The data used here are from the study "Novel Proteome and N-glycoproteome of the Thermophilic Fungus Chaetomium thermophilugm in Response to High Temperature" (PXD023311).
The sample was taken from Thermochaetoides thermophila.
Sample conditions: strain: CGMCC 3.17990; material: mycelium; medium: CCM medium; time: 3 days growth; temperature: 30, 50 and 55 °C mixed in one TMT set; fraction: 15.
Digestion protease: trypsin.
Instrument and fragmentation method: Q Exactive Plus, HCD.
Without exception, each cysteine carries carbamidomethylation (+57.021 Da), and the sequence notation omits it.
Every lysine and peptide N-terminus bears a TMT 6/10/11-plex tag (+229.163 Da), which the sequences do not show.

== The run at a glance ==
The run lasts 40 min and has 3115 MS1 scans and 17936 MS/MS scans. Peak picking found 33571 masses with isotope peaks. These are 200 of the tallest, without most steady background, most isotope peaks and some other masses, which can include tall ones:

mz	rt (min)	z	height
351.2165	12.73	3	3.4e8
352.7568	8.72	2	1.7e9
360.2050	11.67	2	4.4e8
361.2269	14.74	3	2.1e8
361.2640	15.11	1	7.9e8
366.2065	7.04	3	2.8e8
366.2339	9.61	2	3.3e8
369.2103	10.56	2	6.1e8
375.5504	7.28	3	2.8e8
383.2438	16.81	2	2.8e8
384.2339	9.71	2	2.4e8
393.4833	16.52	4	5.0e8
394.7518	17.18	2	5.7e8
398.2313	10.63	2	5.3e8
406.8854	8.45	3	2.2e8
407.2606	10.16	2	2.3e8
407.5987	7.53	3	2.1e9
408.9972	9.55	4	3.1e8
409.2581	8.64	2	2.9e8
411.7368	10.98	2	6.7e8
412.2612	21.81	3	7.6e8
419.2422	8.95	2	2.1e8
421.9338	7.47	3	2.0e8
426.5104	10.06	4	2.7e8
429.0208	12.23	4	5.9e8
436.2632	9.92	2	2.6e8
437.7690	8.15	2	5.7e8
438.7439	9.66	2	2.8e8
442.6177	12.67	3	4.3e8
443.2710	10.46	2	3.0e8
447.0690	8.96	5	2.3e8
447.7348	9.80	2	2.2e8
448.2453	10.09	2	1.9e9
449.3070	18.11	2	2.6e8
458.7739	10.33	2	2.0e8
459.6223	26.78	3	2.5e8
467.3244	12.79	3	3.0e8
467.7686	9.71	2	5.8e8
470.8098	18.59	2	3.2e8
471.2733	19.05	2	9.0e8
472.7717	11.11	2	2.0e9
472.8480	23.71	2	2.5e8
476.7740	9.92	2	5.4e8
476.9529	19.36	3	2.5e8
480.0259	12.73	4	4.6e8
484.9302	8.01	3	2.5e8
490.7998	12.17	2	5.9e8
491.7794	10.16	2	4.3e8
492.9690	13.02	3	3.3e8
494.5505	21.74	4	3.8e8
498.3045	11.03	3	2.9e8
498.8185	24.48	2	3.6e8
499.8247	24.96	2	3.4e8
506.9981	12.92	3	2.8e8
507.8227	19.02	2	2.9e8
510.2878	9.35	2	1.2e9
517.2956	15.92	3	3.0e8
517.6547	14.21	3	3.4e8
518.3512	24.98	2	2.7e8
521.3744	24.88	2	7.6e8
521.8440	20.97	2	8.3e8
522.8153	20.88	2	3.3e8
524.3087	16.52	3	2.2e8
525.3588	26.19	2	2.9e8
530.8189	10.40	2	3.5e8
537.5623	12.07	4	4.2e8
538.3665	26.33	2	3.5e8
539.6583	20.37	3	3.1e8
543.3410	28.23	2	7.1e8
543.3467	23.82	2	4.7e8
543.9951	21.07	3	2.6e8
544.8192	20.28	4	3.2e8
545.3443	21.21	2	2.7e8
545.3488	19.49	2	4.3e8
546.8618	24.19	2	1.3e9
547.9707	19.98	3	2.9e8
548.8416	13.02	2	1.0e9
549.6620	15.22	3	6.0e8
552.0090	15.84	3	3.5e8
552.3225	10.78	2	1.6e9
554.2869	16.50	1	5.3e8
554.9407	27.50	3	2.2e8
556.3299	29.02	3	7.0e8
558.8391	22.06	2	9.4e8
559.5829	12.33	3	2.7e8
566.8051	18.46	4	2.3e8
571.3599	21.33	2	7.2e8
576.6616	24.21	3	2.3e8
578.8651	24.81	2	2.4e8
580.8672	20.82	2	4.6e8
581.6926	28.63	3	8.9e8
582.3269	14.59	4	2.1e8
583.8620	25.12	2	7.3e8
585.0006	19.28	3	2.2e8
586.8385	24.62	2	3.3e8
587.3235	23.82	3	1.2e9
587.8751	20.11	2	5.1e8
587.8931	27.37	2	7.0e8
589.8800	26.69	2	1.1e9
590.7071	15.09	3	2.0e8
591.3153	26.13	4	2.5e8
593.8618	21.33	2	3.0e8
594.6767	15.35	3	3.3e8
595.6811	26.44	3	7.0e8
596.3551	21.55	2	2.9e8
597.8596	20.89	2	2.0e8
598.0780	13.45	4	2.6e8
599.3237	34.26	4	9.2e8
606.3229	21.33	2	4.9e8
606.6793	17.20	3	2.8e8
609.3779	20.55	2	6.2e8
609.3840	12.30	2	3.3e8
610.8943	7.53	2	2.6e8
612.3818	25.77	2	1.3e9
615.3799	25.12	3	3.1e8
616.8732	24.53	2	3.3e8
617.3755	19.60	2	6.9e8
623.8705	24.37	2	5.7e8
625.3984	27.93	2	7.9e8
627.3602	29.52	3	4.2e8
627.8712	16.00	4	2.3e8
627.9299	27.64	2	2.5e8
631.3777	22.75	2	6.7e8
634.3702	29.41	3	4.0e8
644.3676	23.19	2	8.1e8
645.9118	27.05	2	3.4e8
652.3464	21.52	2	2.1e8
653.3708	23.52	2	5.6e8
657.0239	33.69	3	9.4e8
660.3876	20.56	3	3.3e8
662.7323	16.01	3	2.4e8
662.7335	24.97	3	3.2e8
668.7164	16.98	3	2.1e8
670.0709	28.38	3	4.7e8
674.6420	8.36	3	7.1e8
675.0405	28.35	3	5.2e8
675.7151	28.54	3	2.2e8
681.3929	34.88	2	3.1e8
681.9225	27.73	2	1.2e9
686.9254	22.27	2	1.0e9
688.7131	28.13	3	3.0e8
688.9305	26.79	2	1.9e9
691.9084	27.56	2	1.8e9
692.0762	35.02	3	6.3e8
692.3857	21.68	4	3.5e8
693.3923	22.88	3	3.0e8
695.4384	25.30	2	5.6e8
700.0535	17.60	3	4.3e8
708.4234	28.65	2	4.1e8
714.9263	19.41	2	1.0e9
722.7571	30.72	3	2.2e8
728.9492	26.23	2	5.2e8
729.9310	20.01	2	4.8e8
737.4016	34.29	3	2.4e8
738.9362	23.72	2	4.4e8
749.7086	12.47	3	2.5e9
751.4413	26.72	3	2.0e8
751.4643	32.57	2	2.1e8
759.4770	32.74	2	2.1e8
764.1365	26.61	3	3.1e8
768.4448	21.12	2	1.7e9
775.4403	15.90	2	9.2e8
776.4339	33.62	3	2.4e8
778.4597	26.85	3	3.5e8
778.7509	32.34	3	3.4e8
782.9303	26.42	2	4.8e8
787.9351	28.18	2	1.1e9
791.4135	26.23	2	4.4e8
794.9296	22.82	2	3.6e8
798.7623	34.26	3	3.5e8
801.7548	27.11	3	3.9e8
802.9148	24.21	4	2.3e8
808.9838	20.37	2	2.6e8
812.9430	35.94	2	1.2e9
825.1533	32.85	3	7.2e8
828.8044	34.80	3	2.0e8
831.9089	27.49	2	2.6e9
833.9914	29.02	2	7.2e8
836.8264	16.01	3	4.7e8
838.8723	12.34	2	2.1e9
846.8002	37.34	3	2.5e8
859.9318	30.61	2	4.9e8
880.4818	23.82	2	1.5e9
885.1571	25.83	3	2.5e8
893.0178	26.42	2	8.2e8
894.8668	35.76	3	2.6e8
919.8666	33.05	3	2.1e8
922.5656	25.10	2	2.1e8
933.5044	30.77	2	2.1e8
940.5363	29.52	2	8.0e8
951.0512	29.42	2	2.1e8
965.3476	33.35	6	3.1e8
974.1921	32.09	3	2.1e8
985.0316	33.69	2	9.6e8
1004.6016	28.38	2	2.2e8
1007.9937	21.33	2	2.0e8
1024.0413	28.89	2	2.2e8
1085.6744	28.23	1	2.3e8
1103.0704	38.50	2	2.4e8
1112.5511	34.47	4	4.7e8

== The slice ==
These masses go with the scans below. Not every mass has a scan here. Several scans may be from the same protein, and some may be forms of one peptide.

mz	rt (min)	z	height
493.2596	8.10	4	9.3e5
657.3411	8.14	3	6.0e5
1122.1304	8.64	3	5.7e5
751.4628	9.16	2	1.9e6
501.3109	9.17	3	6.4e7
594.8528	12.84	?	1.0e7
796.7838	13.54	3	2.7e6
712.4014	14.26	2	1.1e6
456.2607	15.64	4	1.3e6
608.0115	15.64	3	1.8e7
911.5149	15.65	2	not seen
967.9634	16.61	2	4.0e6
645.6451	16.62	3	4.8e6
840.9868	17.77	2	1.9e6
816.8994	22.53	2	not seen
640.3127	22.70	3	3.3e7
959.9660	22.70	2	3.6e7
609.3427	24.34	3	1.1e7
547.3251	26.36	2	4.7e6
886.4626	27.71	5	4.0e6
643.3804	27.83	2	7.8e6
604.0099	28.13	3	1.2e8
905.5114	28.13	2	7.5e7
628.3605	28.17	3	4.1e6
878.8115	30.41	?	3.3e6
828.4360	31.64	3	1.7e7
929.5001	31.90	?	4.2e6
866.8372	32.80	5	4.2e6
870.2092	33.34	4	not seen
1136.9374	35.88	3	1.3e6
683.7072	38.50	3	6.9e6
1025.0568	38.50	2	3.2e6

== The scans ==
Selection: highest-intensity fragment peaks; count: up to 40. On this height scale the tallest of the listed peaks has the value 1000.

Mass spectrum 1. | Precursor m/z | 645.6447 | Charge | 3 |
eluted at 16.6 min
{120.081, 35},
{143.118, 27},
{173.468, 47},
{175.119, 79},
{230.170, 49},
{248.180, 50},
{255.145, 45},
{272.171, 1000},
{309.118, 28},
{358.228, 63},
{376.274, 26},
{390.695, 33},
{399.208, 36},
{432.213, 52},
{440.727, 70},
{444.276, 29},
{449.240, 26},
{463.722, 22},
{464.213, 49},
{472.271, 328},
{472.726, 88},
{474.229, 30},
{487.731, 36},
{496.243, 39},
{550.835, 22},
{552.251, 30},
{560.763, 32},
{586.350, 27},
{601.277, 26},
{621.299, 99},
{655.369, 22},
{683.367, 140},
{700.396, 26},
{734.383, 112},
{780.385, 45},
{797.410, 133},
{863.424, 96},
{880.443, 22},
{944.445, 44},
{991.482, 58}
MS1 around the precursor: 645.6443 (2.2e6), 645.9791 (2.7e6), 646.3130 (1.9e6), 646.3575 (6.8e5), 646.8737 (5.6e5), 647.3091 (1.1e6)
Interpretation: QNPNNM[+15.9949]QELFSDPR
P(correct): 0.99
Protein: Putative heat shock protein (CTHT_0055270, G0SBY8, Chaetomium thermophilum)
Annotated peaks: 120.08 immonium F | 175.12 y1 | 230.17 whole tag | 255.15 y2-NH3 | 272.17 y2 | 358.23 b1 | 432.21 y7^2 | 444.28 a2 | 472.27 b2 | 474.23 y4 | 487.73 y8-NH3^2 | 496.24 y8^2 | 621.30 y5 | 655.37 a4 | 683.37 b4 | 734.38 y6 | 780.39 b5-NH3 | 797.41 b5 | 863.42 y7 | 880.44 b6-CH4SO | 944.45 b6 | 991.48 y8

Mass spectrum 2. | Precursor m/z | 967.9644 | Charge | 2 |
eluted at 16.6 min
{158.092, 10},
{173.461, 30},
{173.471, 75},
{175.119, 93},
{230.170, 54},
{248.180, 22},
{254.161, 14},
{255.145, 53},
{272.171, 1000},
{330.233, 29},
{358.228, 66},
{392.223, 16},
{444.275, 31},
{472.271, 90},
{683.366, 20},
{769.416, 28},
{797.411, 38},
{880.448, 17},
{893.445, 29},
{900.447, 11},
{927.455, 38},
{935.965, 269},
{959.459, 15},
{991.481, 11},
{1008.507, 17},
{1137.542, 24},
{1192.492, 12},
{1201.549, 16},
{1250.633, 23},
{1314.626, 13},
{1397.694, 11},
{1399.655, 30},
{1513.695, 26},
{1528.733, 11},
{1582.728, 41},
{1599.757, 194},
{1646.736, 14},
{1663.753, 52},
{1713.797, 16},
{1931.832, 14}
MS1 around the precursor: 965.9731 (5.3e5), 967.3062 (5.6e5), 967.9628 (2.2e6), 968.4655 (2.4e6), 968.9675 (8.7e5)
The same neutral mass as scan 1, at another charge and at about the same time. Recurring here: that scan's b1, b2, b4, b5, y1, y2 and y8.
Interpretation: QNPNNM[+15.9949]QELFSDPR
P(correct): 0.99
Protein: Putative heat shock protein (CTHT_0055270, G0SBY8, Chaetomium thermophilum)
Annotated peaks: 158.09 y1-NH3 | 175.12 y1 | 230.17 whole tag | 254.16 y2-H2O | 255.15 y2-NH3 | 272.17 y2 | 330.23 a1 | 358.23 b1 | 444.28 a2 | 472.27 b2 | 683.37 b4 | 769.42 a5 | 797.41 b5 | 880.45 b6-CH4SO | 935.97 p-CH4SO^2 | 959.46 p-NH3^2 | 991.48 y8 | 1008.51 b7-CH4SO | 1137.54 b8-CH4SO | 1201.55 b8 | 1250.63 b9-CH4SO | 1314.63 b9 | 1397.69 b10-CH4SO | 1399.66 y12-CH4SO | 1513.70 y13-CH4SO | 1599.76 b12-CH4SO | 1646.74 b12-NH3 | 1663.75 b12

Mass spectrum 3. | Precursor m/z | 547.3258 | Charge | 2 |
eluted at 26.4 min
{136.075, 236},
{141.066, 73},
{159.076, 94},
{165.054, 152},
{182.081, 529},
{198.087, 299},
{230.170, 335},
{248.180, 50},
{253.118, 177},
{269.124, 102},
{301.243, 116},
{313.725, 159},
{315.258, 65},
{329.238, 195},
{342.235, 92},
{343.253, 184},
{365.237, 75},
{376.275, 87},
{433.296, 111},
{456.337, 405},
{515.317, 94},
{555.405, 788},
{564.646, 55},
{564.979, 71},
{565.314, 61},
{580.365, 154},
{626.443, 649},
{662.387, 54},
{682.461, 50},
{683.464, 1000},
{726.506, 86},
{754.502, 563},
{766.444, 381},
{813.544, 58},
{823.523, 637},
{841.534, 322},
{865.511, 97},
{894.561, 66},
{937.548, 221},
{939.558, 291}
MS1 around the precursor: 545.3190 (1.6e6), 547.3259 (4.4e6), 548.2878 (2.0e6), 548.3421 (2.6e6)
Interpretation: IIVAGASAY
P(correct): 0.99
Protein: Serine hydroxymethyltransferase (CTHT_0047070, G0S9T2, Chaetomium thermophilum)
Annotated peaks: 136.08 immonium Y | 141.07 int(AS-H2O) | 159.08 int(AS) | 182.08 y1 | 230.17 whole tag | 253.12 y2 | 315.26 a1 | 343.25 b1 | 456.34 b2 | 555.41 b3 | 626.44 b4 | 683.46 b5 | 726.51 a6 | 754.50 b6 | 823.52 b7-H2O | 841.53 b7 | 894.56 b8-H2O

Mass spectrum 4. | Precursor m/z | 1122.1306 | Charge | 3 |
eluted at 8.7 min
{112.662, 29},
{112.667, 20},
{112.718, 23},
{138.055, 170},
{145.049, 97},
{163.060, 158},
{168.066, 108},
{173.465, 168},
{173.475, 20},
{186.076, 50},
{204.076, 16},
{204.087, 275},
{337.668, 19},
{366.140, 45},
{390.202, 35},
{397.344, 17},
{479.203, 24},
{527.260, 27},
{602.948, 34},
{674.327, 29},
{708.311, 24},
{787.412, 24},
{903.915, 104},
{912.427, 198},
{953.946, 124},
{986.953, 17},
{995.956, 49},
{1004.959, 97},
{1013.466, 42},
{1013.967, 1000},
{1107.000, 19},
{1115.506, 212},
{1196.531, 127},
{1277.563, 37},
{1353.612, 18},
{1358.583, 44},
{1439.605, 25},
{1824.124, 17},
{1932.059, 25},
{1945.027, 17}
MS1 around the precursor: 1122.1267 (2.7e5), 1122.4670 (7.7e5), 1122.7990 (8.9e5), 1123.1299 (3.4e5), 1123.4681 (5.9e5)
Interpretation: CHFLSN[+1540.5285]QTQGSCR
P(correct): 0.90
Protein: Alkaline phosphatase (CTHT_0027060, G0S6W0, Chaetomium thermophilum)
Annotated peaks: 138.06 HexNAc fragment | 168.07 HexNAc-2H2O | 186.08 HexNAc-H2O | 204.09 HexNAc | 337.67 b3^2 | 366.14 HexHexNAc | 390.20 b1 | 479.20 y4 | 527.26 b2 | 674.33 b3 | 708.31 y6 | 787.41 b4 | 912.43 Y0^2 | 1013.97 Y1^2 | 1115.51 Y2^2 | 1196.53 Y3^2 | 1277.56 Y4^2 | 1358.58 Y5^2

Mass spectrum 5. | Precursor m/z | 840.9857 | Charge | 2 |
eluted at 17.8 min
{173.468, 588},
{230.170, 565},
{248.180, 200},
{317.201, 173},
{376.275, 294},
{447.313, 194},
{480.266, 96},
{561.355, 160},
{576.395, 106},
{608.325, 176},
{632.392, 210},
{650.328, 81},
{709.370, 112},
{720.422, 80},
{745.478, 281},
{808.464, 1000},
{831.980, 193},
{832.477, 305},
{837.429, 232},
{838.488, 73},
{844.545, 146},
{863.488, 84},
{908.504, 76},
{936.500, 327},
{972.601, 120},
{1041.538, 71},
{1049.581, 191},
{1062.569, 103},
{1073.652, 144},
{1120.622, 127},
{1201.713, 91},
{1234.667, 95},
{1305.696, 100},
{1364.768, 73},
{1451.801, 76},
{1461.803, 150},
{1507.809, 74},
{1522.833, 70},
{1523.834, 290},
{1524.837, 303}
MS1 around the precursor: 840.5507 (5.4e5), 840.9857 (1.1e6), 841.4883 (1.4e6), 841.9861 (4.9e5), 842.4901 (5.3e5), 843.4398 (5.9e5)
Interpretation: SYQTQVLANAK
P(correct): 0.99
Protein: Serine hydroxymethyltransferase (CTHT_0047070, G0S9T2, Chaetomium thermophilum)
Annotated peaks: 230.17 whole tag | 317.20 b1 | 376.28 y1 | 447.31 y2 | 480.27 b2 | 561.36 y3 | 608.33 b3 | 632.39 y4 | 709.37 b4 | 745.48 y5 | 831.98 p-H2O^2 | 832.48 p-NH3^2 | 837.43 b5 | 844.55 y6 | 908.50 a6 | 936.50 b6 | 972.60 y7 | 1049.58 b7 | 1073.65 y8 | 1120.62 b8 | 1201.71 y9 | 1234.67 b9 | 1305.70 b10 | 1364.77 y10

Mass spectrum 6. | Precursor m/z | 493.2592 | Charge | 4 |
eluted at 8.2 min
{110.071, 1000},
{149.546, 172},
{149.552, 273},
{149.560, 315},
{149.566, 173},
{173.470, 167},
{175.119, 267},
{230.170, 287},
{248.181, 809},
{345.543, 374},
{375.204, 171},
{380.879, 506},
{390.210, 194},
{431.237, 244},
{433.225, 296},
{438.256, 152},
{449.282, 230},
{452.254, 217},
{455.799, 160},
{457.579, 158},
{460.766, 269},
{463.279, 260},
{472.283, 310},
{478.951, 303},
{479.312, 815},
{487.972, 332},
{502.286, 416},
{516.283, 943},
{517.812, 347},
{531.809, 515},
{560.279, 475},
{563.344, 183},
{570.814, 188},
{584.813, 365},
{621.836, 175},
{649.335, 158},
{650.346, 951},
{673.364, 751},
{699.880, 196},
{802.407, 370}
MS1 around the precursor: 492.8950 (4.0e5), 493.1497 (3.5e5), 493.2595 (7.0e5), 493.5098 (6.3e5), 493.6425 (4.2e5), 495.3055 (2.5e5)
Interpretation: RFQNQQHELEQQR
P(correct): 0.99
Protein: Deoxycytidylate deaminase (CTHT_0052290, G0SDM3, Chaetomium thermophilum)
Annotated peaks: 110.07 immonium H | 175.12 y1 | 230.17 whole tag | 390.21 b7^3 | 431.24 y3 | 433.23 b8^3 | 452.25 b5^2 | 516.28 b6^2 | 560.28 y4 | 584.81 b7^2 | 649.34 b8^2 | 673.36 y5 | 802.41 y6

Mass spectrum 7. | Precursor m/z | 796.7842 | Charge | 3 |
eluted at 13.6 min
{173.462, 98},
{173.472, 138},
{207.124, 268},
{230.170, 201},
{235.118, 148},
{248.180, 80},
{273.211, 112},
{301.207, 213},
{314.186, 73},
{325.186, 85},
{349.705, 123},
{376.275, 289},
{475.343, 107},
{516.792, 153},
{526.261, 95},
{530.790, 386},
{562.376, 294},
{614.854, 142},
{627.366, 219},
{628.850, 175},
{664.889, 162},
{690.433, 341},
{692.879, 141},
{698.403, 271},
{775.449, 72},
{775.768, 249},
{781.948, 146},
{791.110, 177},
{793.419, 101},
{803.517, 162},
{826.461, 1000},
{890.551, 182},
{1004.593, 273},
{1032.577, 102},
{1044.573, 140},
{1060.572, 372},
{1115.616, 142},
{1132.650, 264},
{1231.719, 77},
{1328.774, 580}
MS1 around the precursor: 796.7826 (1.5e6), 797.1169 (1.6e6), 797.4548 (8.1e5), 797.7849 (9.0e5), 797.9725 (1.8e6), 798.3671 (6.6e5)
Interpretation: APTQAQPHPVQNSIQSVK
P(correct): 0.99
Protein: Uncharacterized protein (CTHT_0058470, G0SCU6, Chaetomium thermophilum)
Annotated peaks: 207.12 int(PH-CO) | 230.17 whole tag | 235.12 int(PH) | 273.21 a1 | 301.21 b1 | 325.19 int(PVQ) | 376.28 y1 | 475.34 y2 | 526.26 int(PTQAQ) | 530.79 b8^2 | 562.38 y3 | 627.37 b4 | 628.85 b10^2 | 664.89 y10^2 | 690.43 y4 | 692.88 b11^2 | 698.40 b5 | 781.95 y12^2 | 791.11 p-NH3^3 | 793.42 b13^2 | 803.52 y5 | 826.46 b6 | 890.55 y6 | 1004.59 y7 | 1032.58 a8 | 1044.57 y17^2 | 1060.57 b8 | 1115.62 y8-NH3 | 1132.65 y8 | 1231.72 y9 | 1328.77 y10

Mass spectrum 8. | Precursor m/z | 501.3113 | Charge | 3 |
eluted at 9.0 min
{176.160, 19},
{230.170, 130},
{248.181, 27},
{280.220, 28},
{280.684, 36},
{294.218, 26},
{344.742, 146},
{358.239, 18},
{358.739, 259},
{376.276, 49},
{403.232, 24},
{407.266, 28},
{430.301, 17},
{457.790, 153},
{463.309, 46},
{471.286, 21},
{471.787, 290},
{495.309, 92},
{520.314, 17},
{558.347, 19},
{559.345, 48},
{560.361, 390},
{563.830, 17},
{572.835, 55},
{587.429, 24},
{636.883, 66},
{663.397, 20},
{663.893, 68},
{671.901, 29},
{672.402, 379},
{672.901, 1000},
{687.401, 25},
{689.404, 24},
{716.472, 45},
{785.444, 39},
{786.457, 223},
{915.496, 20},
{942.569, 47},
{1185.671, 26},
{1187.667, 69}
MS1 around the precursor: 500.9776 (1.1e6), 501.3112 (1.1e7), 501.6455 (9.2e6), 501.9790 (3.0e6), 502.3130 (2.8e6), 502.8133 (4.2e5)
Interpretation: KEPEPSK
P(correct): 0.99
Protein: Putative heat shock protein (CTHT_0055270, G0SBY8, Chaetomium thermophilum)
Annotated peaks: 230.17 whole tag | 280.68 y3^2 | 294.22 b1^2 | 358.74 b2^2 | 376.28 y1 | 407.27 b3^2 | 463.31 y2 | 471.79 b4^2 | 495.31 p-H2O^3 | 520.31 b5^2 | 560.36 y3 | 563.83 b6^2 | 587.43 b1 | 689.40 y4 | 716.47 b2 | 786.46 y5 | 915.50 y6 | 942.57 b4

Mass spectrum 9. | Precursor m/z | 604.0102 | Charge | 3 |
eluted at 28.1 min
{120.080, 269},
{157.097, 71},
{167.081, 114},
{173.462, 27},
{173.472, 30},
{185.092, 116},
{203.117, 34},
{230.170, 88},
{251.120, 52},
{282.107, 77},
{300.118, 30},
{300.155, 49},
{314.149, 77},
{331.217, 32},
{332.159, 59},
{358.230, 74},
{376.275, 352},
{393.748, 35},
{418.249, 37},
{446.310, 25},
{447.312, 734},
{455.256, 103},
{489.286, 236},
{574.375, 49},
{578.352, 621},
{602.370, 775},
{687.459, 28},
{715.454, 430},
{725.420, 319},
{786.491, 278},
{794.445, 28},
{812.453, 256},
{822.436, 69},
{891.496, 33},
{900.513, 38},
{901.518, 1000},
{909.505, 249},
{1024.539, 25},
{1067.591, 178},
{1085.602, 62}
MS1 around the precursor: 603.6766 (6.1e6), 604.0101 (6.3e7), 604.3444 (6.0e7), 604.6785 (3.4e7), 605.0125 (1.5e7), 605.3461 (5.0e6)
Interpretation: TSALLADPSFMAK
P(correct): 0.99
Protein: Putative heat shock protein (CTHT_0055270, G0SBY8, Chaetomium thermophilum)
Annotated peaks: 120.08 immonium F | 157.10 int(PS-CO) | 167.08 int(PS-H2O) | 185.09 int(PS) | 230.17 whole tag | 282.11 int(DPS-H2O) | 300.12 int(DPS) | 300.16 int(LAD) | 314.15 int(PSF-H2O) | 331.22 b1 | 332.16 int(PSF) | 376.28 y1 | 418.25 b2 | 447.31 y2 | 455.26 y6^2 | 489.29 b3 | 574.38 a4 | 578.35 y3 | 602.37 b4 | 687.46 a5 | 715.45 b5 | 725.42 y4 | 786.49 b6 | 794.45 y5-H2O | 812.45 y5 | 891.50 y6-H2O | 901.52 b7 | 909.51 y6 | 1024.54 y7 | 1067.59 b9-H2O | 1085.60 b9

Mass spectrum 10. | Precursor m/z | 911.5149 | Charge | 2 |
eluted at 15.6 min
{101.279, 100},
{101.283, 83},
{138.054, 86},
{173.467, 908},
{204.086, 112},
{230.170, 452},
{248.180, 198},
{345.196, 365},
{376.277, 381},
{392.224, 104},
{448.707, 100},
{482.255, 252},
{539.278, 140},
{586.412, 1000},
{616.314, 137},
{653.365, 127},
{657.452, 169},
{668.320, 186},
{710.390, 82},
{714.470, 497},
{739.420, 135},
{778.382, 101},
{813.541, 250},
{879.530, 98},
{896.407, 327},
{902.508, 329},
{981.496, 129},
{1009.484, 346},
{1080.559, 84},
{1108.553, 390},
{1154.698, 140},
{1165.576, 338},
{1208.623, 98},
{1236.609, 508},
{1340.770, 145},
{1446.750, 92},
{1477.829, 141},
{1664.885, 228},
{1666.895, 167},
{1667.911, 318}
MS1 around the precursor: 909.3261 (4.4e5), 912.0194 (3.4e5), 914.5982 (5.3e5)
Interpretation: DHGEGGNIVGAPLK
P(correct): 0.99
Protein: Orotate phosphoribosyltransferase (CTHT_0029650, G0S8F0, Chaetomium thermophilum)
Annotated peaks: 230.17 whole tag | 345.20 b1 | 376.28 y1 | 448.71 b7^2 | 482.26 b2 | 539.28 b3 | 586.41 y3 | 657.45 y4 | 668.32 b4 | 714.47 y5 | 739.42 y13^2 | 813.54 y6 | 896.41 b7 | 902.51 p-H2O^2 | 981.50 a8 | 1009.48 b8 | 1080.56 a9 | 1108.55 b9 | 1154.70 y10 | 1165.58 b10 | 1208.62 a11 | 1236.61 b11 | 1340.77 y12 | 1446.75 b13 | 1477.83 y13

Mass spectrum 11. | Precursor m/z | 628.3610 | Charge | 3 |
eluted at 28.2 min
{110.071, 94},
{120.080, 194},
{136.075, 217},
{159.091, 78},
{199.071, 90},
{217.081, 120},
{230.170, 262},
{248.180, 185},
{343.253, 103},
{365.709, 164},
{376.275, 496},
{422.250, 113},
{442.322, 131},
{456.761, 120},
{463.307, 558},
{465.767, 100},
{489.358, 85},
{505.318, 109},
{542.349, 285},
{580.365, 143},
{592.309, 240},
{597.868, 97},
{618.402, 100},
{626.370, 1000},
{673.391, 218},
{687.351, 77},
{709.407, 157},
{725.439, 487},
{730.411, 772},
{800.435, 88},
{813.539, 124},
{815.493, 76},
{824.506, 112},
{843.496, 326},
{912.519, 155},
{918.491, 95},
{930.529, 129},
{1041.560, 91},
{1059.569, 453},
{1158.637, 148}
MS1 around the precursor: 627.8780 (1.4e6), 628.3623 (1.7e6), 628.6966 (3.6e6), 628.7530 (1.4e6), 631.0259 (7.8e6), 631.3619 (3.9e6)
Interpretation: IAQMGISEVVYSK
P(correct): 0.99
Protein: Deoxycytidylate deaminase (CTHT_0052290, G0SDM3, Chaetomium thermophilum)
Annotated peaks: 136.08 immonium Y | 199.07 int(SE-H2O) | 217.08 int(SE) | 230.17 whole tag | 343.25 b1 | 376.28 y1 | 463.31 y2 | 542.35 b3 | 626.37 y3 | 673.39 b4 | 725.44 y4 | 730.41 b5 | 824.51 y5 | 843.50 b6 | 912.52 b7-H2O | 930.53 b7 | 1041.56 b8-H2O | 1059.57 b8 | 1158.64 b9

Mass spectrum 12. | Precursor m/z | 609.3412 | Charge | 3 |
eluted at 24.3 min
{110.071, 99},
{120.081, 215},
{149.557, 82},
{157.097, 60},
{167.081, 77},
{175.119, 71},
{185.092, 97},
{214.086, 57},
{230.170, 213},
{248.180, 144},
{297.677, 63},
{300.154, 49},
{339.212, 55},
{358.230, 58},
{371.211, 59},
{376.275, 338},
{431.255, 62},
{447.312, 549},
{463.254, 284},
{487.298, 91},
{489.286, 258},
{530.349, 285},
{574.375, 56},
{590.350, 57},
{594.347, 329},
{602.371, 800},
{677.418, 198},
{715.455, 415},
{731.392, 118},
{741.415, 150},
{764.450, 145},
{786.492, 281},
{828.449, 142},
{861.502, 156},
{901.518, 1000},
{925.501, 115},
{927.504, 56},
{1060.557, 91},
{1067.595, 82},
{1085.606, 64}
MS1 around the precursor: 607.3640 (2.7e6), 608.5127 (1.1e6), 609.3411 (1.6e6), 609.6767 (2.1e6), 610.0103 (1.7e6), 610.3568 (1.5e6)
Compared with scan 9, this peptide measures about 15.99 Da heavier. Shared peaks include that scan's b3, b4, b5, b6, b7, b9, y1 and y2. Moved by the same mass, divided by the ion's charge: scan 9's y3 to 594.35, y4 to 741.42, y5 to 828.45, y6 to 925.50, y6^2 to 463.25.
Interpretation: TSALLADPSFM[+15.9949]AK
P(correct): 0.99
Protein: Putative heat shock protein (CTHT_0055270, G0SBY8, Chaetomium thermophilum)
Annotated peaks: 120.08 immonium F | 157.10 int(PS-CO) | 167.08 int(PS-H2O) | 185.09 int(PS) | 230.17 whole tag | 297.68 y3^2 | 300.15 int(LAD) | 339.21 y4-CH4SO^2 | 371.21 y4^2 | 376.28 y1 | 431.26 y6-CH4SO^2 | 447.31 y2 | 463.25 y6^2 | 489.29 b3 | 530.35 y3-CH4SO | 574.38 a4 | 594.35 y3 | 602.37 b4 | 677.42 y4-CH4SO | 715.46 b5 | 741.42 y4 | 764.45 y5-CH4SO | 786.49 b6 | 828.45 y5 | 861.50 y6-CH4SO | 901.52 b7 | 925.50 y6 | 1067.60 b9-H2O | 1085.61 b9

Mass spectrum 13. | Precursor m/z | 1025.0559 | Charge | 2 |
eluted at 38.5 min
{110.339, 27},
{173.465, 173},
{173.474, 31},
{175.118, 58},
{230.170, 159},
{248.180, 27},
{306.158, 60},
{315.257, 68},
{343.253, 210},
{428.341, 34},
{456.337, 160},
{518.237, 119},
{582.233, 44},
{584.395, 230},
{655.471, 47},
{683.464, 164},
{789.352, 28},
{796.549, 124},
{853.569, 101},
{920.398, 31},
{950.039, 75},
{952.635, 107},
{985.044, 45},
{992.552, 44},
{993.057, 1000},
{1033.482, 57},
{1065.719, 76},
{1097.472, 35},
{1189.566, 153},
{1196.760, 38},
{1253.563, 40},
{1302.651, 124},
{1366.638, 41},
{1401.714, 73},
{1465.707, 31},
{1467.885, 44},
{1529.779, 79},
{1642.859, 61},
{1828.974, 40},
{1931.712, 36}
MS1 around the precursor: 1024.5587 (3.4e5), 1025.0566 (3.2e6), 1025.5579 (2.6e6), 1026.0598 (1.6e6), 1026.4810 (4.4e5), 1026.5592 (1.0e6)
Interpretation: LIQVLGVLMGVDM[+15.9949]EMR
P(correct): 0.95
Runners-up: LIQVLGVLMGVDMEM[+15.9949]R 0.05
Protein: Putative heat shock protein (CTHT_0055270, G0SBY8, Chaetomium thermophilum)
Annotated peaks, taking the likeliest candidate: 175.12 y1 | 230.17 whole tag | 306.16 y2 | 315.26 a1 | 343.25 b1 | 428.34 a2 | 456.34 b2 | 518.24 y4-CH4SO | 582.23 y4 | 584.40 b3 | 655.47 a4 | 683.46 b4 | 789.35 y7-CH4SO | 796.55 b5 | 853.57 b6 | 920.40 y8-CH4SO | 952.64 b7 | 993.06 p-CH4SO^2 | 1033.48 y9-CH4SO | 1065.72 b8 | 1097.47 y9 | 1189.57 y11-CH4SO | 1196.76 b9 | 1253.56 y11 | 1302.65 y12-CH4SO | 1366.64 y12 | 1401.71 y13-CH4SO | 1465.71 y13 | 1467.89 b12 | 1529.78 y14-CH4SO | 1642.86 y15-CH4SO

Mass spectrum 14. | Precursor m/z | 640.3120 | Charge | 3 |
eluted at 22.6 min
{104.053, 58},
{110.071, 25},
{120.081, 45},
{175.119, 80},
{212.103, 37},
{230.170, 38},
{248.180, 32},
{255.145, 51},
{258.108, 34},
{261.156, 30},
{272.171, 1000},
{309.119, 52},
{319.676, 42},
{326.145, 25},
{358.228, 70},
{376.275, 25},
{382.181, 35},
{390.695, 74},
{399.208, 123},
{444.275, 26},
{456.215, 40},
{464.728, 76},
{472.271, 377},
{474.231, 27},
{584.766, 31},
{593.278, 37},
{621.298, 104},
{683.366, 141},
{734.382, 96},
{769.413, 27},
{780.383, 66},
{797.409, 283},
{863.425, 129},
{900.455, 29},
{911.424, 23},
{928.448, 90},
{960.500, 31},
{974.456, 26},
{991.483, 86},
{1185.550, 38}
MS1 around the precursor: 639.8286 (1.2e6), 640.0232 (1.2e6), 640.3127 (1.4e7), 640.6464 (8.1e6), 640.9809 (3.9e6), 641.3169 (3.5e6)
Compared with scan 1, the neutral mass is about 16.00 Da lighter. The peaks in common include that scan's b5, y1, y2, y4, y5, y6, y7 and y8. Shifted by that mass: scan 1's b6 to 928.45.
Interpretation: QNPNNMQELFSDPR
P(correct): 0.99
Protein: Putative heat shock protein (CTHT_0055270, G0SBY8, Chaetomium thermophilum)
Annotated peaks: 104.05 immonium M | 120.08 immonium F | 175.12 y1 | 212.10 int(NP) | 230.17 whole tag | 255.15 y2-NH3 | 258.11 int(QE) | 272.17 y2 | 326.15 int(NPN) | 358.23 b1 | 444.28 a2 | 456.22 y4-H2O | 472.27 b2 | 474.23 y4 | 621.30 y5 | 683.37 b4 | 734.38 y6 | 769.41 a5 | 780.38 b5-NH3 | 797.41 b5 | 863.43 y7 | 900.46 a6 | 911.42 b6-NH3 | 928.45 b6 | 974.46 y8-NH3 | 991.48 y8 | 1185.55 b8

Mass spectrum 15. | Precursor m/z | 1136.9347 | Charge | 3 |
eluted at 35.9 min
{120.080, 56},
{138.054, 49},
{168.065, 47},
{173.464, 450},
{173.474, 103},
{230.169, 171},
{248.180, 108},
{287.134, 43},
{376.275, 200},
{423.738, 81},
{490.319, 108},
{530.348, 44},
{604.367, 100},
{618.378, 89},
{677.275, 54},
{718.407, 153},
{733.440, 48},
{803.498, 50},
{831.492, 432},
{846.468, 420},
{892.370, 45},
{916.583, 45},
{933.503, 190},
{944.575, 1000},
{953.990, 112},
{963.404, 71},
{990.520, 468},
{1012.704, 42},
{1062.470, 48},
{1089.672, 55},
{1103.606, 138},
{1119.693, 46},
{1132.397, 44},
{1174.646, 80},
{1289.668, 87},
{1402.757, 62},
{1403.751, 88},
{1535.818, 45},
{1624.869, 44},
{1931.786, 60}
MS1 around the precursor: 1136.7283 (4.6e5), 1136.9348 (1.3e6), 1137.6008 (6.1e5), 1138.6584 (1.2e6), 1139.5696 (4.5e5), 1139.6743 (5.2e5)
Interpretation: NFINLIPSEN[+0.9840]FTSQAVLDALGSPMQNK as its M+1 isotope
P(correct): 0.70
Runners-up: NFINLIPSENFTSQ[+0.9840]AVLDALGSPMQNK as its M+1 isotope 0.15
Protein: Serine hydroxymethyltransferase (CTHT_0047070, G0S9T2, Chaetomium thermophilum)
Annotated peaks, taking the likeliest candidate: 120.08 immonium F | 230.17 whole tag | 287.13 int(SQA) | 376.28 y1 | 423.74 y5^2 | 490.32 y2 | 604.37 b3 | 618.38 y3 | 677.28 int(PSEN[+0.9840]FT) | 718.41 b4 | 803.50 a5 | 831.49 b5 | 846.47 y5 | 916.58 a6 | 933.50 y6 | 944.58 b6 | 990.52 y7 | 1103.61 y8 | 1174.65 y9 | 1289.67 y10 | 1402.76 y11 | 1403.75 y11 isotope

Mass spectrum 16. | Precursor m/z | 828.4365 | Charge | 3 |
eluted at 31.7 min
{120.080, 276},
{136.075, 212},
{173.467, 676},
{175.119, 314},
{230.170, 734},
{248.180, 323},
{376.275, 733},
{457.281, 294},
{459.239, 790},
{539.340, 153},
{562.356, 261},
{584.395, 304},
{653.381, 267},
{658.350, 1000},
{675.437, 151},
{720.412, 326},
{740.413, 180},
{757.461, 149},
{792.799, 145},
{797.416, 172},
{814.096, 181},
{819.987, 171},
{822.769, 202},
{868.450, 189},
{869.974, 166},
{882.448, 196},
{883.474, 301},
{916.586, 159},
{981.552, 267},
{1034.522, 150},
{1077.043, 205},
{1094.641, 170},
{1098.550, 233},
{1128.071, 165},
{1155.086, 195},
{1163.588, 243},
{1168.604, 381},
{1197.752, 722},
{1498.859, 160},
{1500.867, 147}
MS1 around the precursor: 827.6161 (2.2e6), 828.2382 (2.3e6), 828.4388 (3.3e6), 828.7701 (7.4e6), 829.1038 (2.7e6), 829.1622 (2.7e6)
Interpretation: TFLEYLGN[+0.9840]GETDREIVQLR
P(correct): 0.99
Protein: Serine hydroxymethyltransferase (CTHT_0047070, G0S9T2, Chaetomium thermophilum)
Annotated peaks: 120.08 immonium F | 136.08 immonium Y | 175.12 y1 | 230.17 whole tag | 457.28 y7^2 | 658.35 y11^2 | 720.41 b4 | 757.46 y6 | 882.45 y15^2 | 883.47 b5 | 1034.52 b16^2 | 1077.04 y18^2 | 1098.55 b17^2 | 1155.09 b18^2 | 1168.60 b8

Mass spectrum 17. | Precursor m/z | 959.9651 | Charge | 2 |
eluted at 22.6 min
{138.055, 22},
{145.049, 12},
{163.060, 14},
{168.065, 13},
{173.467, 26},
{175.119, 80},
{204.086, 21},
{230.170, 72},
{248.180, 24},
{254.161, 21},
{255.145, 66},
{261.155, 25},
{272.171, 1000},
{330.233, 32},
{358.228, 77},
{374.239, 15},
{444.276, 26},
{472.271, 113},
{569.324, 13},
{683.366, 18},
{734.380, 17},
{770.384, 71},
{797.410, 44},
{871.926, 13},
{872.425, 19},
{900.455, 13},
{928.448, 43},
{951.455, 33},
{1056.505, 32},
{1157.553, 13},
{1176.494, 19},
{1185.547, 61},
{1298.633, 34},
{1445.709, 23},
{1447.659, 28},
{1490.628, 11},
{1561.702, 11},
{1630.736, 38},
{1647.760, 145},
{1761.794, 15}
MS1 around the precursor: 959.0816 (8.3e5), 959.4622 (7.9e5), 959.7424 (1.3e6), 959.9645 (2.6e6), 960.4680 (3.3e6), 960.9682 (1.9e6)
The same neutral mass as scan 14, at another charge and at about the same time. Recurring here: that scan's b2, b4, b5, b6, b8, y1, y2 and y6.
Interpretation: QNPNNMQELFSDPR
P(correct): 0.99
Protein: Putative heat shock protein (CTHT_0055270, G0SBY8, Chaetomium thermophilum)
Annotated peaks: 175.12 y1 | 230.17 whole tag | 254.16 y2-H2O | 255.15 y2-NH3 | 272.17 y2 | 330.23 a1 | 358.23 b1 | 444.28 a2 | 472.27 b2 | 569.32 b3 | 683.37 b4 | 734.38 y6 | 797.41 b5 | 900.46 a6 | 928.45 b6 | 951.46 p-NH3^2 | 1056.51 b7 | 1157.55 a8 | 1185.55 b8 | 1298.63 b9 | 1445.71 b10 | 1447.66 y12 | 1561.70 y13 | 1630.74 b12-NH3 | 1647.76 b12

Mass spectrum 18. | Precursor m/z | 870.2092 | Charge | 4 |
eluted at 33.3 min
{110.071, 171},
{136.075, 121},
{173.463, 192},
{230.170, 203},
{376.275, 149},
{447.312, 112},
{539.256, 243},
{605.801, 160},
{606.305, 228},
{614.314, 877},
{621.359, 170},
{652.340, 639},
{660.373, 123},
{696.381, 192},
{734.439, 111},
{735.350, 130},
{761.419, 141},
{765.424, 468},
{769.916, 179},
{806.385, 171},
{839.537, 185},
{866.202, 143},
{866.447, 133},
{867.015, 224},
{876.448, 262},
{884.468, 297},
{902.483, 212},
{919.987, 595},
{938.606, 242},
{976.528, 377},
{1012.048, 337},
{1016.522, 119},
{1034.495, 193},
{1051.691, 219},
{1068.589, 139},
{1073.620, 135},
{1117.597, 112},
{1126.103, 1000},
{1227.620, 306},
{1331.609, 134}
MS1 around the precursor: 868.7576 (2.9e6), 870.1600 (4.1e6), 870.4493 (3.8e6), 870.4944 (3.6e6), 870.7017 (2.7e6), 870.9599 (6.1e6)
Interpretation: NFDEAIDKFTQAIALDPNNHILYSNR
P(correct): 0.99
Protein: Putative heat shock protein (CTHT_0055270, G0SBY8, Chaetomium thermophilum)
Annotated peaks: 110.07 immonium H | 136.08 immonium Y | 230.17 whole tag | 539.26 y4 | 605.80 y10-NH3^2 | 606.31 b3 | 614.31 y10^2 | 652.34 y5 | 696.38 b8^2 | 734.44 int(KFTQ) | 735.35 b4 | 765.42 y6 | 769.92 b9^2 | 806.39 b5 | 884.47 b11^2 | 902.48 y7 | 919.99 b12^2 | 976.53 b13^2 | 1012.05 b14^2 | 1016.52 y8 | 1034.50 b7 | 1068.59 b15^2 | 1117.60 b16-NH3^2 | 1126.10 b16^2 | 1227.62 y10

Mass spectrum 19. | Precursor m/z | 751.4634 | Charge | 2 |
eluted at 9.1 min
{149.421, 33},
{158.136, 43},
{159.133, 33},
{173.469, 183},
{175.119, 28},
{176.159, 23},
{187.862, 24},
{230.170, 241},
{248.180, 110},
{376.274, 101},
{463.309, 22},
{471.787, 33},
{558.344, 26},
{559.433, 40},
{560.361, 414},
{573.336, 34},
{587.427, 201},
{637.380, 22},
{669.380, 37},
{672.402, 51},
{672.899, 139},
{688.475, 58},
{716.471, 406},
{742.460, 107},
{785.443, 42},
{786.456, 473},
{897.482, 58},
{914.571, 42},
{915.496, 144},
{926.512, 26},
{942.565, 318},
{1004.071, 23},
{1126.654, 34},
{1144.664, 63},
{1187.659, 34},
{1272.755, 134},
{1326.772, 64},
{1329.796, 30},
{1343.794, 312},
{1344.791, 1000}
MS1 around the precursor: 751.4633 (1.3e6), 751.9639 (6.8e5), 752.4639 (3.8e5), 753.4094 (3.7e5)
The same neutral mass as scan 8, at another charge and at about the same time. Recurring here: scan 8's b2, b4, b4^2, y1, y2, y3, y5 and y6.
Interpretation: KEPEPSK
P(correct): 0.95
Protein: Putative heat shock protein (CTHT_0055270, G0SBY8, Chaetomium thermophilum)
Annotated peaks: 230.17 whole tag | 376.27 y1 | 463.31 y2 | 471.79 b4^2 | 559.43 a1 | 560.36 y3 | 587.43 b1 | 688.48 a2 | 716.47 b2 | 742.46 p-H2O^2 | 786.46 y5 | 897.48 y6-H2O | 914.57 a4 | 915.50 y6 | 942.57 b4 | 1126.65 b6

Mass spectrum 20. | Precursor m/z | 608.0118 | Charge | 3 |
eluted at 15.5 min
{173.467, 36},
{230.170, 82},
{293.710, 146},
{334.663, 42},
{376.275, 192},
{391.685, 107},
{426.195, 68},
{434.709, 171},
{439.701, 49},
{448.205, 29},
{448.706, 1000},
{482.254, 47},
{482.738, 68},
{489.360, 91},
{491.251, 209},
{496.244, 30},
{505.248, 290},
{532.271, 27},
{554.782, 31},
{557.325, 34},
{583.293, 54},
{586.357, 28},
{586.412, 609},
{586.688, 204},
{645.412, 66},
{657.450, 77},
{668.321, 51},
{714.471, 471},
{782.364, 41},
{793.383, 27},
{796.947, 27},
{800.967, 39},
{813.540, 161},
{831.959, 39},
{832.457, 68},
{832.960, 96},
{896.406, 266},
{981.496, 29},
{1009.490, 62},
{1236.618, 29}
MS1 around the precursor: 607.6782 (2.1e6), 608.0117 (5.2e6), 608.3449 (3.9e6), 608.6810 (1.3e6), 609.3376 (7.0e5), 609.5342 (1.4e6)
The same neutral mass as scan 10, in a different charge state and at about the same time. Shared peaks include scan 10's b7^2, b8, b11, y1, y3, y4, y5 and y6.
Interpretation: DHGEGGNIVGAPLK
P(correct): 0.99
Protein: Orotate phosphoribosyltransferase (CTHT_0029650, G0S8F0, Chaetomium thermophilum)
Annotated peaks: 230.17 whole tag | 293.71 y3^2 | 334.66 b4^2 | 376.28 y1 | 391.69 b6^2 | 439.70 b7-H2O^2 | 448.71 b7^2 | 482.25 b2 | 489.36 y2 | 496.24 b8-H2O^2 | 505.25 b8^2 | 554.78 b9^2 | 583.29 b10^2 | 586.41 y3 | 657.45 y4 | 668.32 b4 | 714.47 y5 | 782.36 b6 | 813.54 y6 | 896.41 b7 | 981.50 a8 | 1009.49 b8 | 1236.62 b11

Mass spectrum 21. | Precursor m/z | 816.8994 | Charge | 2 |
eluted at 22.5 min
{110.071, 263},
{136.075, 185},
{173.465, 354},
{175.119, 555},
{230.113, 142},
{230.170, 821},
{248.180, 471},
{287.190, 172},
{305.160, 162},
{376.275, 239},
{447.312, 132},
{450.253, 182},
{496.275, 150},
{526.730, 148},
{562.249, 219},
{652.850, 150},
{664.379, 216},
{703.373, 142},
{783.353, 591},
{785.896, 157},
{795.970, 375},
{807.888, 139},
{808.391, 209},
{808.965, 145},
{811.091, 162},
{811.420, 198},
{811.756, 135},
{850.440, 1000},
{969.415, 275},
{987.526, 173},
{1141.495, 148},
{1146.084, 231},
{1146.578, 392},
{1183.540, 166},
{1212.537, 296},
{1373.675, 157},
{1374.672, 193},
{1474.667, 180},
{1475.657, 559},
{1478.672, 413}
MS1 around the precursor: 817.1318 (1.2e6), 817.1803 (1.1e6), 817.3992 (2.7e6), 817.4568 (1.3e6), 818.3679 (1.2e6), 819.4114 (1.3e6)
Interpretation: GYSMDGETAAVFR
P(correct): 0.99
Protein: Deoxycytidylate deaminase (CTHT_0052290, G0SDM3, Chaetomium thermophilum)
Annotated peaks: 136.08 immonium Y | 175.12 y1 | 230.17 whole tag | 287.19 b1 | 305.16 y2-NH3 | 450.25 b2 | 664.38 y6 | 783.35 b5 | 807.89 p-H2O^2 | 808.39 p-NH3^2 | 850.44 y8 | 969.42 b7 | 1141.50 b9 | 1183.54 y11 | 1212.54 b10

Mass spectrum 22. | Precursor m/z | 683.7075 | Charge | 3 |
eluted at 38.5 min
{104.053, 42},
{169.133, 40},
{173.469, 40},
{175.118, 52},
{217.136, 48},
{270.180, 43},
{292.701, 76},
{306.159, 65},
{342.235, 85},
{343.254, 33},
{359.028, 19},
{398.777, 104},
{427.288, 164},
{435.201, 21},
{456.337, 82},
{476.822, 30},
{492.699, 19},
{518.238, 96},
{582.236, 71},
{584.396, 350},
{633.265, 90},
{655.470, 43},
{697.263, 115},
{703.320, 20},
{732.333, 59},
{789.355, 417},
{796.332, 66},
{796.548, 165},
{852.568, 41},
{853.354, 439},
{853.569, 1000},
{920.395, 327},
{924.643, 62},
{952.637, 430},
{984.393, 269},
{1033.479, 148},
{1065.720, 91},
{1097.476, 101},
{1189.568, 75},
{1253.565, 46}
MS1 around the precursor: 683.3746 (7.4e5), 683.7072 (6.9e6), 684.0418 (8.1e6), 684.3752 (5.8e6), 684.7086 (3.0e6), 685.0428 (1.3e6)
Same neutral mass as scan 13, in a different charge state and at about the same time. Shared peaks include scan 13's b6, b7, b8, y1, y2, y4, y9 and y11.
Interpretation: LIQVLGVLMGVDM[+15.9949]EMR
P(correct): 0.99
Protein: Putative heat shock protein (CTHT_0055270, G0SBY8, Chaetomium thermophilum)
Annotated peaks: 104.05 immonium M | 175.12 y1 | 270.18 int(VLG) | 306.16 y2 | 343.25 b1 | 435.20 y3 | 456.34 b2 | 492.70 y8^2 | 518.24 y4-CH4SO | 582.24 y4 | 584.40 b3 | 633.27 y5-CH4SO | 697.26 y5 | 732.33 y6-CH4SO | 789.36 y7-CH4SO | 796.33 y6 | 796.55 b5 | 853.35 y7 | 853.57 b6 | 920.40 y8-CH4SO | 924.64 a7 | 952.64 b7 | 984.39 y8 | 1033.48 y9-CH4SO | 1065.72 b8 | 1097.48 y9 | 1189.57 y11-CH4SO | 1253.57 y11

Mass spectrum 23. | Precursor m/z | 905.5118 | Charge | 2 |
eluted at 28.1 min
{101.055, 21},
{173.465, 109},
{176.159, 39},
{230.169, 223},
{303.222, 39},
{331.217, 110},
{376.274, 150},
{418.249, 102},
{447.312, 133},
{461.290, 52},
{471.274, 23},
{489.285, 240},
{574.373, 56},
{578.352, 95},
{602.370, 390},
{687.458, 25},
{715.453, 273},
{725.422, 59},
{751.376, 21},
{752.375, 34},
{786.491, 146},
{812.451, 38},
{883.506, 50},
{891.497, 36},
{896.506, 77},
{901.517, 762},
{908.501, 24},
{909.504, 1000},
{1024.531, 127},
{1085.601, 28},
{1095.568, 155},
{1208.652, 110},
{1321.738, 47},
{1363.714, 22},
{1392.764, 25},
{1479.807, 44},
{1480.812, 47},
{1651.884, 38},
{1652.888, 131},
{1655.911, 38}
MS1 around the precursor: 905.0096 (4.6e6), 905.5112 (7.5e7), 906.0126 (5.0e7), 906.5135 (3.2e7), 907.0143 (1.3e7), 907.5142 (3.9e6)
The same neutral mass as scan 9, at another charge and at about the same time. Shared peaks include that scan's b9, y1, y2, y3, y4, y5, y6 and y7.
Interpretation: TSALLADPSFMAK
P(correct): 0.99
Protein: Putative heat shock protein (CTHT_0055270, G0SBY8, Chaetomium thermophilum)
Annotated peaks: 230.17 whole tag | 303.22 a1 | 331.22 b1 | 376.27 y1 | 418.25 b2 | 447.31 y2 | 461.29 a3 | 471.27 b3-H2O | 489.29 b3 | 574.37 a4 | 578.35 y3 | 602.37 b4 | 687.46 a5 | 715.45 b5 | 725.42 y4 | 786.49 b6 | 812.45 y5 | 883.51 b7-H2O | 891.50 y6-H2O | 896.51 p-H2O^2 | 901.52 b7 | 909.50 y6 | 1024.53 y7 | 1085.60 b9 | 1095.57 y8 | 1208.65 y9 | 1321.74 y10 | 1363.71 b11 | 1392.76 y11 | 1479.81 y12 | 1480.81 y12 isotope

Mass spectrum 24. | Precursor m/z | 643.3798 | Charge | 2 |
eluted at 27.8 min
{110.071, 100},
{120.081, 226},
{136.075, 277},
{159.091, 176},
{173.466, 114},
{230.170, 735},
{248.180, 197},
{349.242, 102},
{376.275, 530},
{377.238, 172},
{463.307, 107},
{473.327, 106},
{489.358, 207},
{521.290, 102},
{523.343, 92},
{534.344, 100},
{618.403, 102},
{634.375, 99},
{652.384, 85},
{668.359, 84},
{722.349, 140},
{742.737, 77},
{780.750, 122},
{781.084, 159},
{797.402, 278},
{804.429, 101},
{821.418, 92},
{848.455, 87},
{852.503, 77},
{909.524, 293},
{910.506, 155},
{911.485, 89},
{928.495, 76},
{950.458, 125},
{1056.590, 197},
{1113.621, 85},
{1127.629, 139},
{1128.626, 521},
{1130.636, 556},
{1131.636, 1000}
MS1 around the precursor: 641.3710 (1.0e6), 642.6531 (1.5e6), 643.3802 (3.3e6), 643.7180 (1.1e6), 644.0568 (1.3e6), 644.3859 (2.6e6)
Interpretation: FGSFELK
P(correct): 0.99
Protein: Orotate phosphoribosyltransferase (CTHT_0029650, G0S8F0, Chaetomium thermophilum)
Annotated peaks: 120.08 immonium F | 230.17 whole tag | 349.24 a1 | 376.28 y1 | 377.24 b1 | 489.36 y2 | 521.29 b3 | 618.40 y3 | 634.38 p-H2O^2 | 668.36 b4 | 797.40 b5 | 852.50 y5 | 909.52 y6

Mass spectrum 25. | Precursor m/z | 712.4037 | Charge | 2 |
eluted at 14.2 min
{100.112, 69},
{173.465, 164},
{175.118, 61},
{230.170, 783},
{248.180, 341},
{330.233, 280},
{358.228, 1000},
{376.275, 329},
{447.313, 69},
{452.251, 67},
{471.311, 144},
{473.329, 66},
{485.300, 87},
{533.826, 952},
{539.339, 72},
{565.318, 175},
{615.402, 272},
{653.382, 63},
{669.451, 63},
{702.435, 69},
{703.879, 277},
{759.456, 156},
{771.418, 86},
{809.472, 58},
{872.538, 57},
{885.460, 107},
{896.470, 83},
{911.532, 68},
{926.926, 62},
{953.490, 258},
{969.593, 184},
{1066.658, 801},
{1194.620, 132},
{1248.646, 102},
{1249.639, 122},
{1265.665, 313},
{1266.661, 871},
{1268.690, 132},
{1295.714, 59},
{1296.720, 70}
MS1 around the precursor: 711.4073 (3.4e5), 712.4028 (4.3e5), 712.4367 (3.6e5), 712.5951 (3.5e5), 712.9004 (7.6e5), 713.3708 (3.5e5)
Interpretation: QLGNENYK
P(correct): 0.90
Protein: Putative heat shock protein (CTHT_0055270, G0SBY8, Chaetomium thermophilum)
Annotated peaks: 230.17 whole tag | 330.23 a1 | 358.23 b1 | 376.28 y1 | 471.31 b2 | 539.34 y2 | 653.38 y3 | 703.88 p-NH3^2 | 771.42 b5 | 885.46 b6 | 896.47 y5 | 953.49 y6
Another precursor seems to contribute: QPPLGSPAAK, 2+, precursor 712.44. Ions: 447.31 y2 | 615.40 y4 | 702.44 y5 | 759.46 y6 | 809.47 b6 | 872.54 y7 | 969.59 y8

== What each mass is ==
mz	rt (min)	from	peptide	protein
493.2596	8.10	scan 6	RFQNQQHELEQQR	Deoxycytidylate deaminase (G0SDM3)
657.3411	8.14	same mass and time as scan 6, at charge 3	RFQNQQHELEQQR	Deoxycytidylate deaminase (G0SDM3)
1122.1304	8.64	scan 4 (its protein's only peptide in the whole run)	CHFLSN[+1540.5285]QTQGSCR	Alkaline phosphatase (G0S6W0) (rests on one peptide)
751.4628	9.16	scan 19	KEPEPSK	Putative heat shock protein (G0SBY8)
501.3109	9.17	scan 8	KEPEPSK	Putative heat shock protein (G0SBY8)
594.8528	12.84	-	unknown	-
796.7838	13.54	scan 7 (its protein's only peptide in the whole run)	APTQAQPHPVQNSIQSVK	Uncharacterized protein (G0SCU6) (rests on one peptide)
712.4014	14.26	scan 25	QLGNENYK	Putative heat shock protein (G0SBY8)
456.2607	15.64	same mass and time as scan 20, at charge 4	DHGEGGNIVGAPLK	Orotate phosphoribosyltransferase (G0S8F0)
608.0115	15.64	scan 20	DHGEGGNIVGAPLK	Orotate phosphoribosyltransferase (G0S8F0)
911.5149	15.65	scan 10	DHGEGGNIVGAPLK	Orotate phosphoribosyltransferase (G0S8F0)
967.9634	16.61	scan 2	QNPNNM[+15.9949]QELFSDPR	Putative heat shock protein (G0SBY8)
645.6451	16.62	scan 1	QNPNNM[+15.9949]QELFSDPR	Putative heat shock protein (G0SBY8)
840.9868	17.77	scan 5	SYQTQVLANAK	Serine hydroxymethyltransferase (G0S9T2)
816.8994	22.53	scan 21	GYSMDGETAAVFR	Deoxycytidylate deaminase (G0SDM3)
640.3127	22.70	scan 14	QNPNNMQELFSDPR	Putative heat shock protein (G0SBY8)
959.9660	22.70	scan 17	QNPNNMQELFSDPR	Putative heat shock protein (G0SBY8)
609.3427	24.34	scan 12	TSALLADPSFM[+15.9949]AK	Putative heat shock protein (G0SBY8)
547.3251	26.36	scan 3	IIVAGASAY	Serine hydroxymethyltransferase (G0S9T2)
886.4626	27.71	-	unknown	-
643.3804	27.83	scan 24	FGSFELK	Orotate phosphoribosyltransferase (G0S8F0)
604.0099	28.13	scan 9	TSALLADPSFMAK	Putative heat shock protein (G0SBY8)
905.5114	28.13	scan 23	TSALLADPSFMAK	Putative heat shock protein (G0SBY8)
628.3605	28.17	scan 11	IAQMGISEVVYSK	Deoxycytidylate deaminase (G0SDM3)
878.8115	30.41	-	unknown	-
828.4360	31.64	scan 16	TFLEYLGN[+0.9840]GETDREIVQLR	Serine hydroxymethyltransferase (G0S9T2)
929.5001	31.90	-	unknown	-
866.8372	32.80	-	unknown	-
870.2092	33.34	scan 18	NFDEAIDKFTQAIALDPNNHILYSNR	Putative heat shock protein (G0SBY8)
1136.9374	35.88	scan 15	NFINLIPSEN[+0.9840]FTSQAVLDALGSPMQNK as its M+1 isotope (uncertain)	Serine hydroxymethyltransferase (G0S9T2)
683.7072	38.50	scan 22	LIQVLGVLMGVDM[+15.9949]EMR	Putative heat shock protein (G0SBY8)
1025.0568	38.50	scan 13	LIQVLGVLMGVDM[+15.9949]EMR (site uncertain)	Putative heat shock protein (G0SBY8)

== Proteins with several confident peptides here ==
- Scans 1, 2, 8, 9, 12, 13, 14, 17, 18, 19, 22, 23 and 25: 6 peptides of Putative heat shock protein (CTHT_0055270, G0SBY8, Chaetomium thermophilum). These scans cover residues 19-44, 154-166, 172-201, 226-232 and 262-269 of its 583 residues.
- Scans 3, 5, 15 and 16: 4 peptides of Serine hydroxymethyltransferase (CTHT_0047070, G0S9T2, Chaetomium thermophilum). These scans cover residues 78-104, 229-237, 358-368 and 495-513 of its 532 residues.
- Scans 6, 11 and 21: 3 peptides of Deoxycytidylate deaminase (CTHT_0052290, G0SDM3, Chaetomium thermophilum). These scans cover residues 109-121 and 318-343 of its 369 residues.
- Scans 10, 20 and 24: 2 peptides of Orotate phosphoribosyltransferase (CTHT_0029650, G0S8F0, Chaetomium thermophilum). These scans cover residues 23-29 and 115-128 of its 234 residues.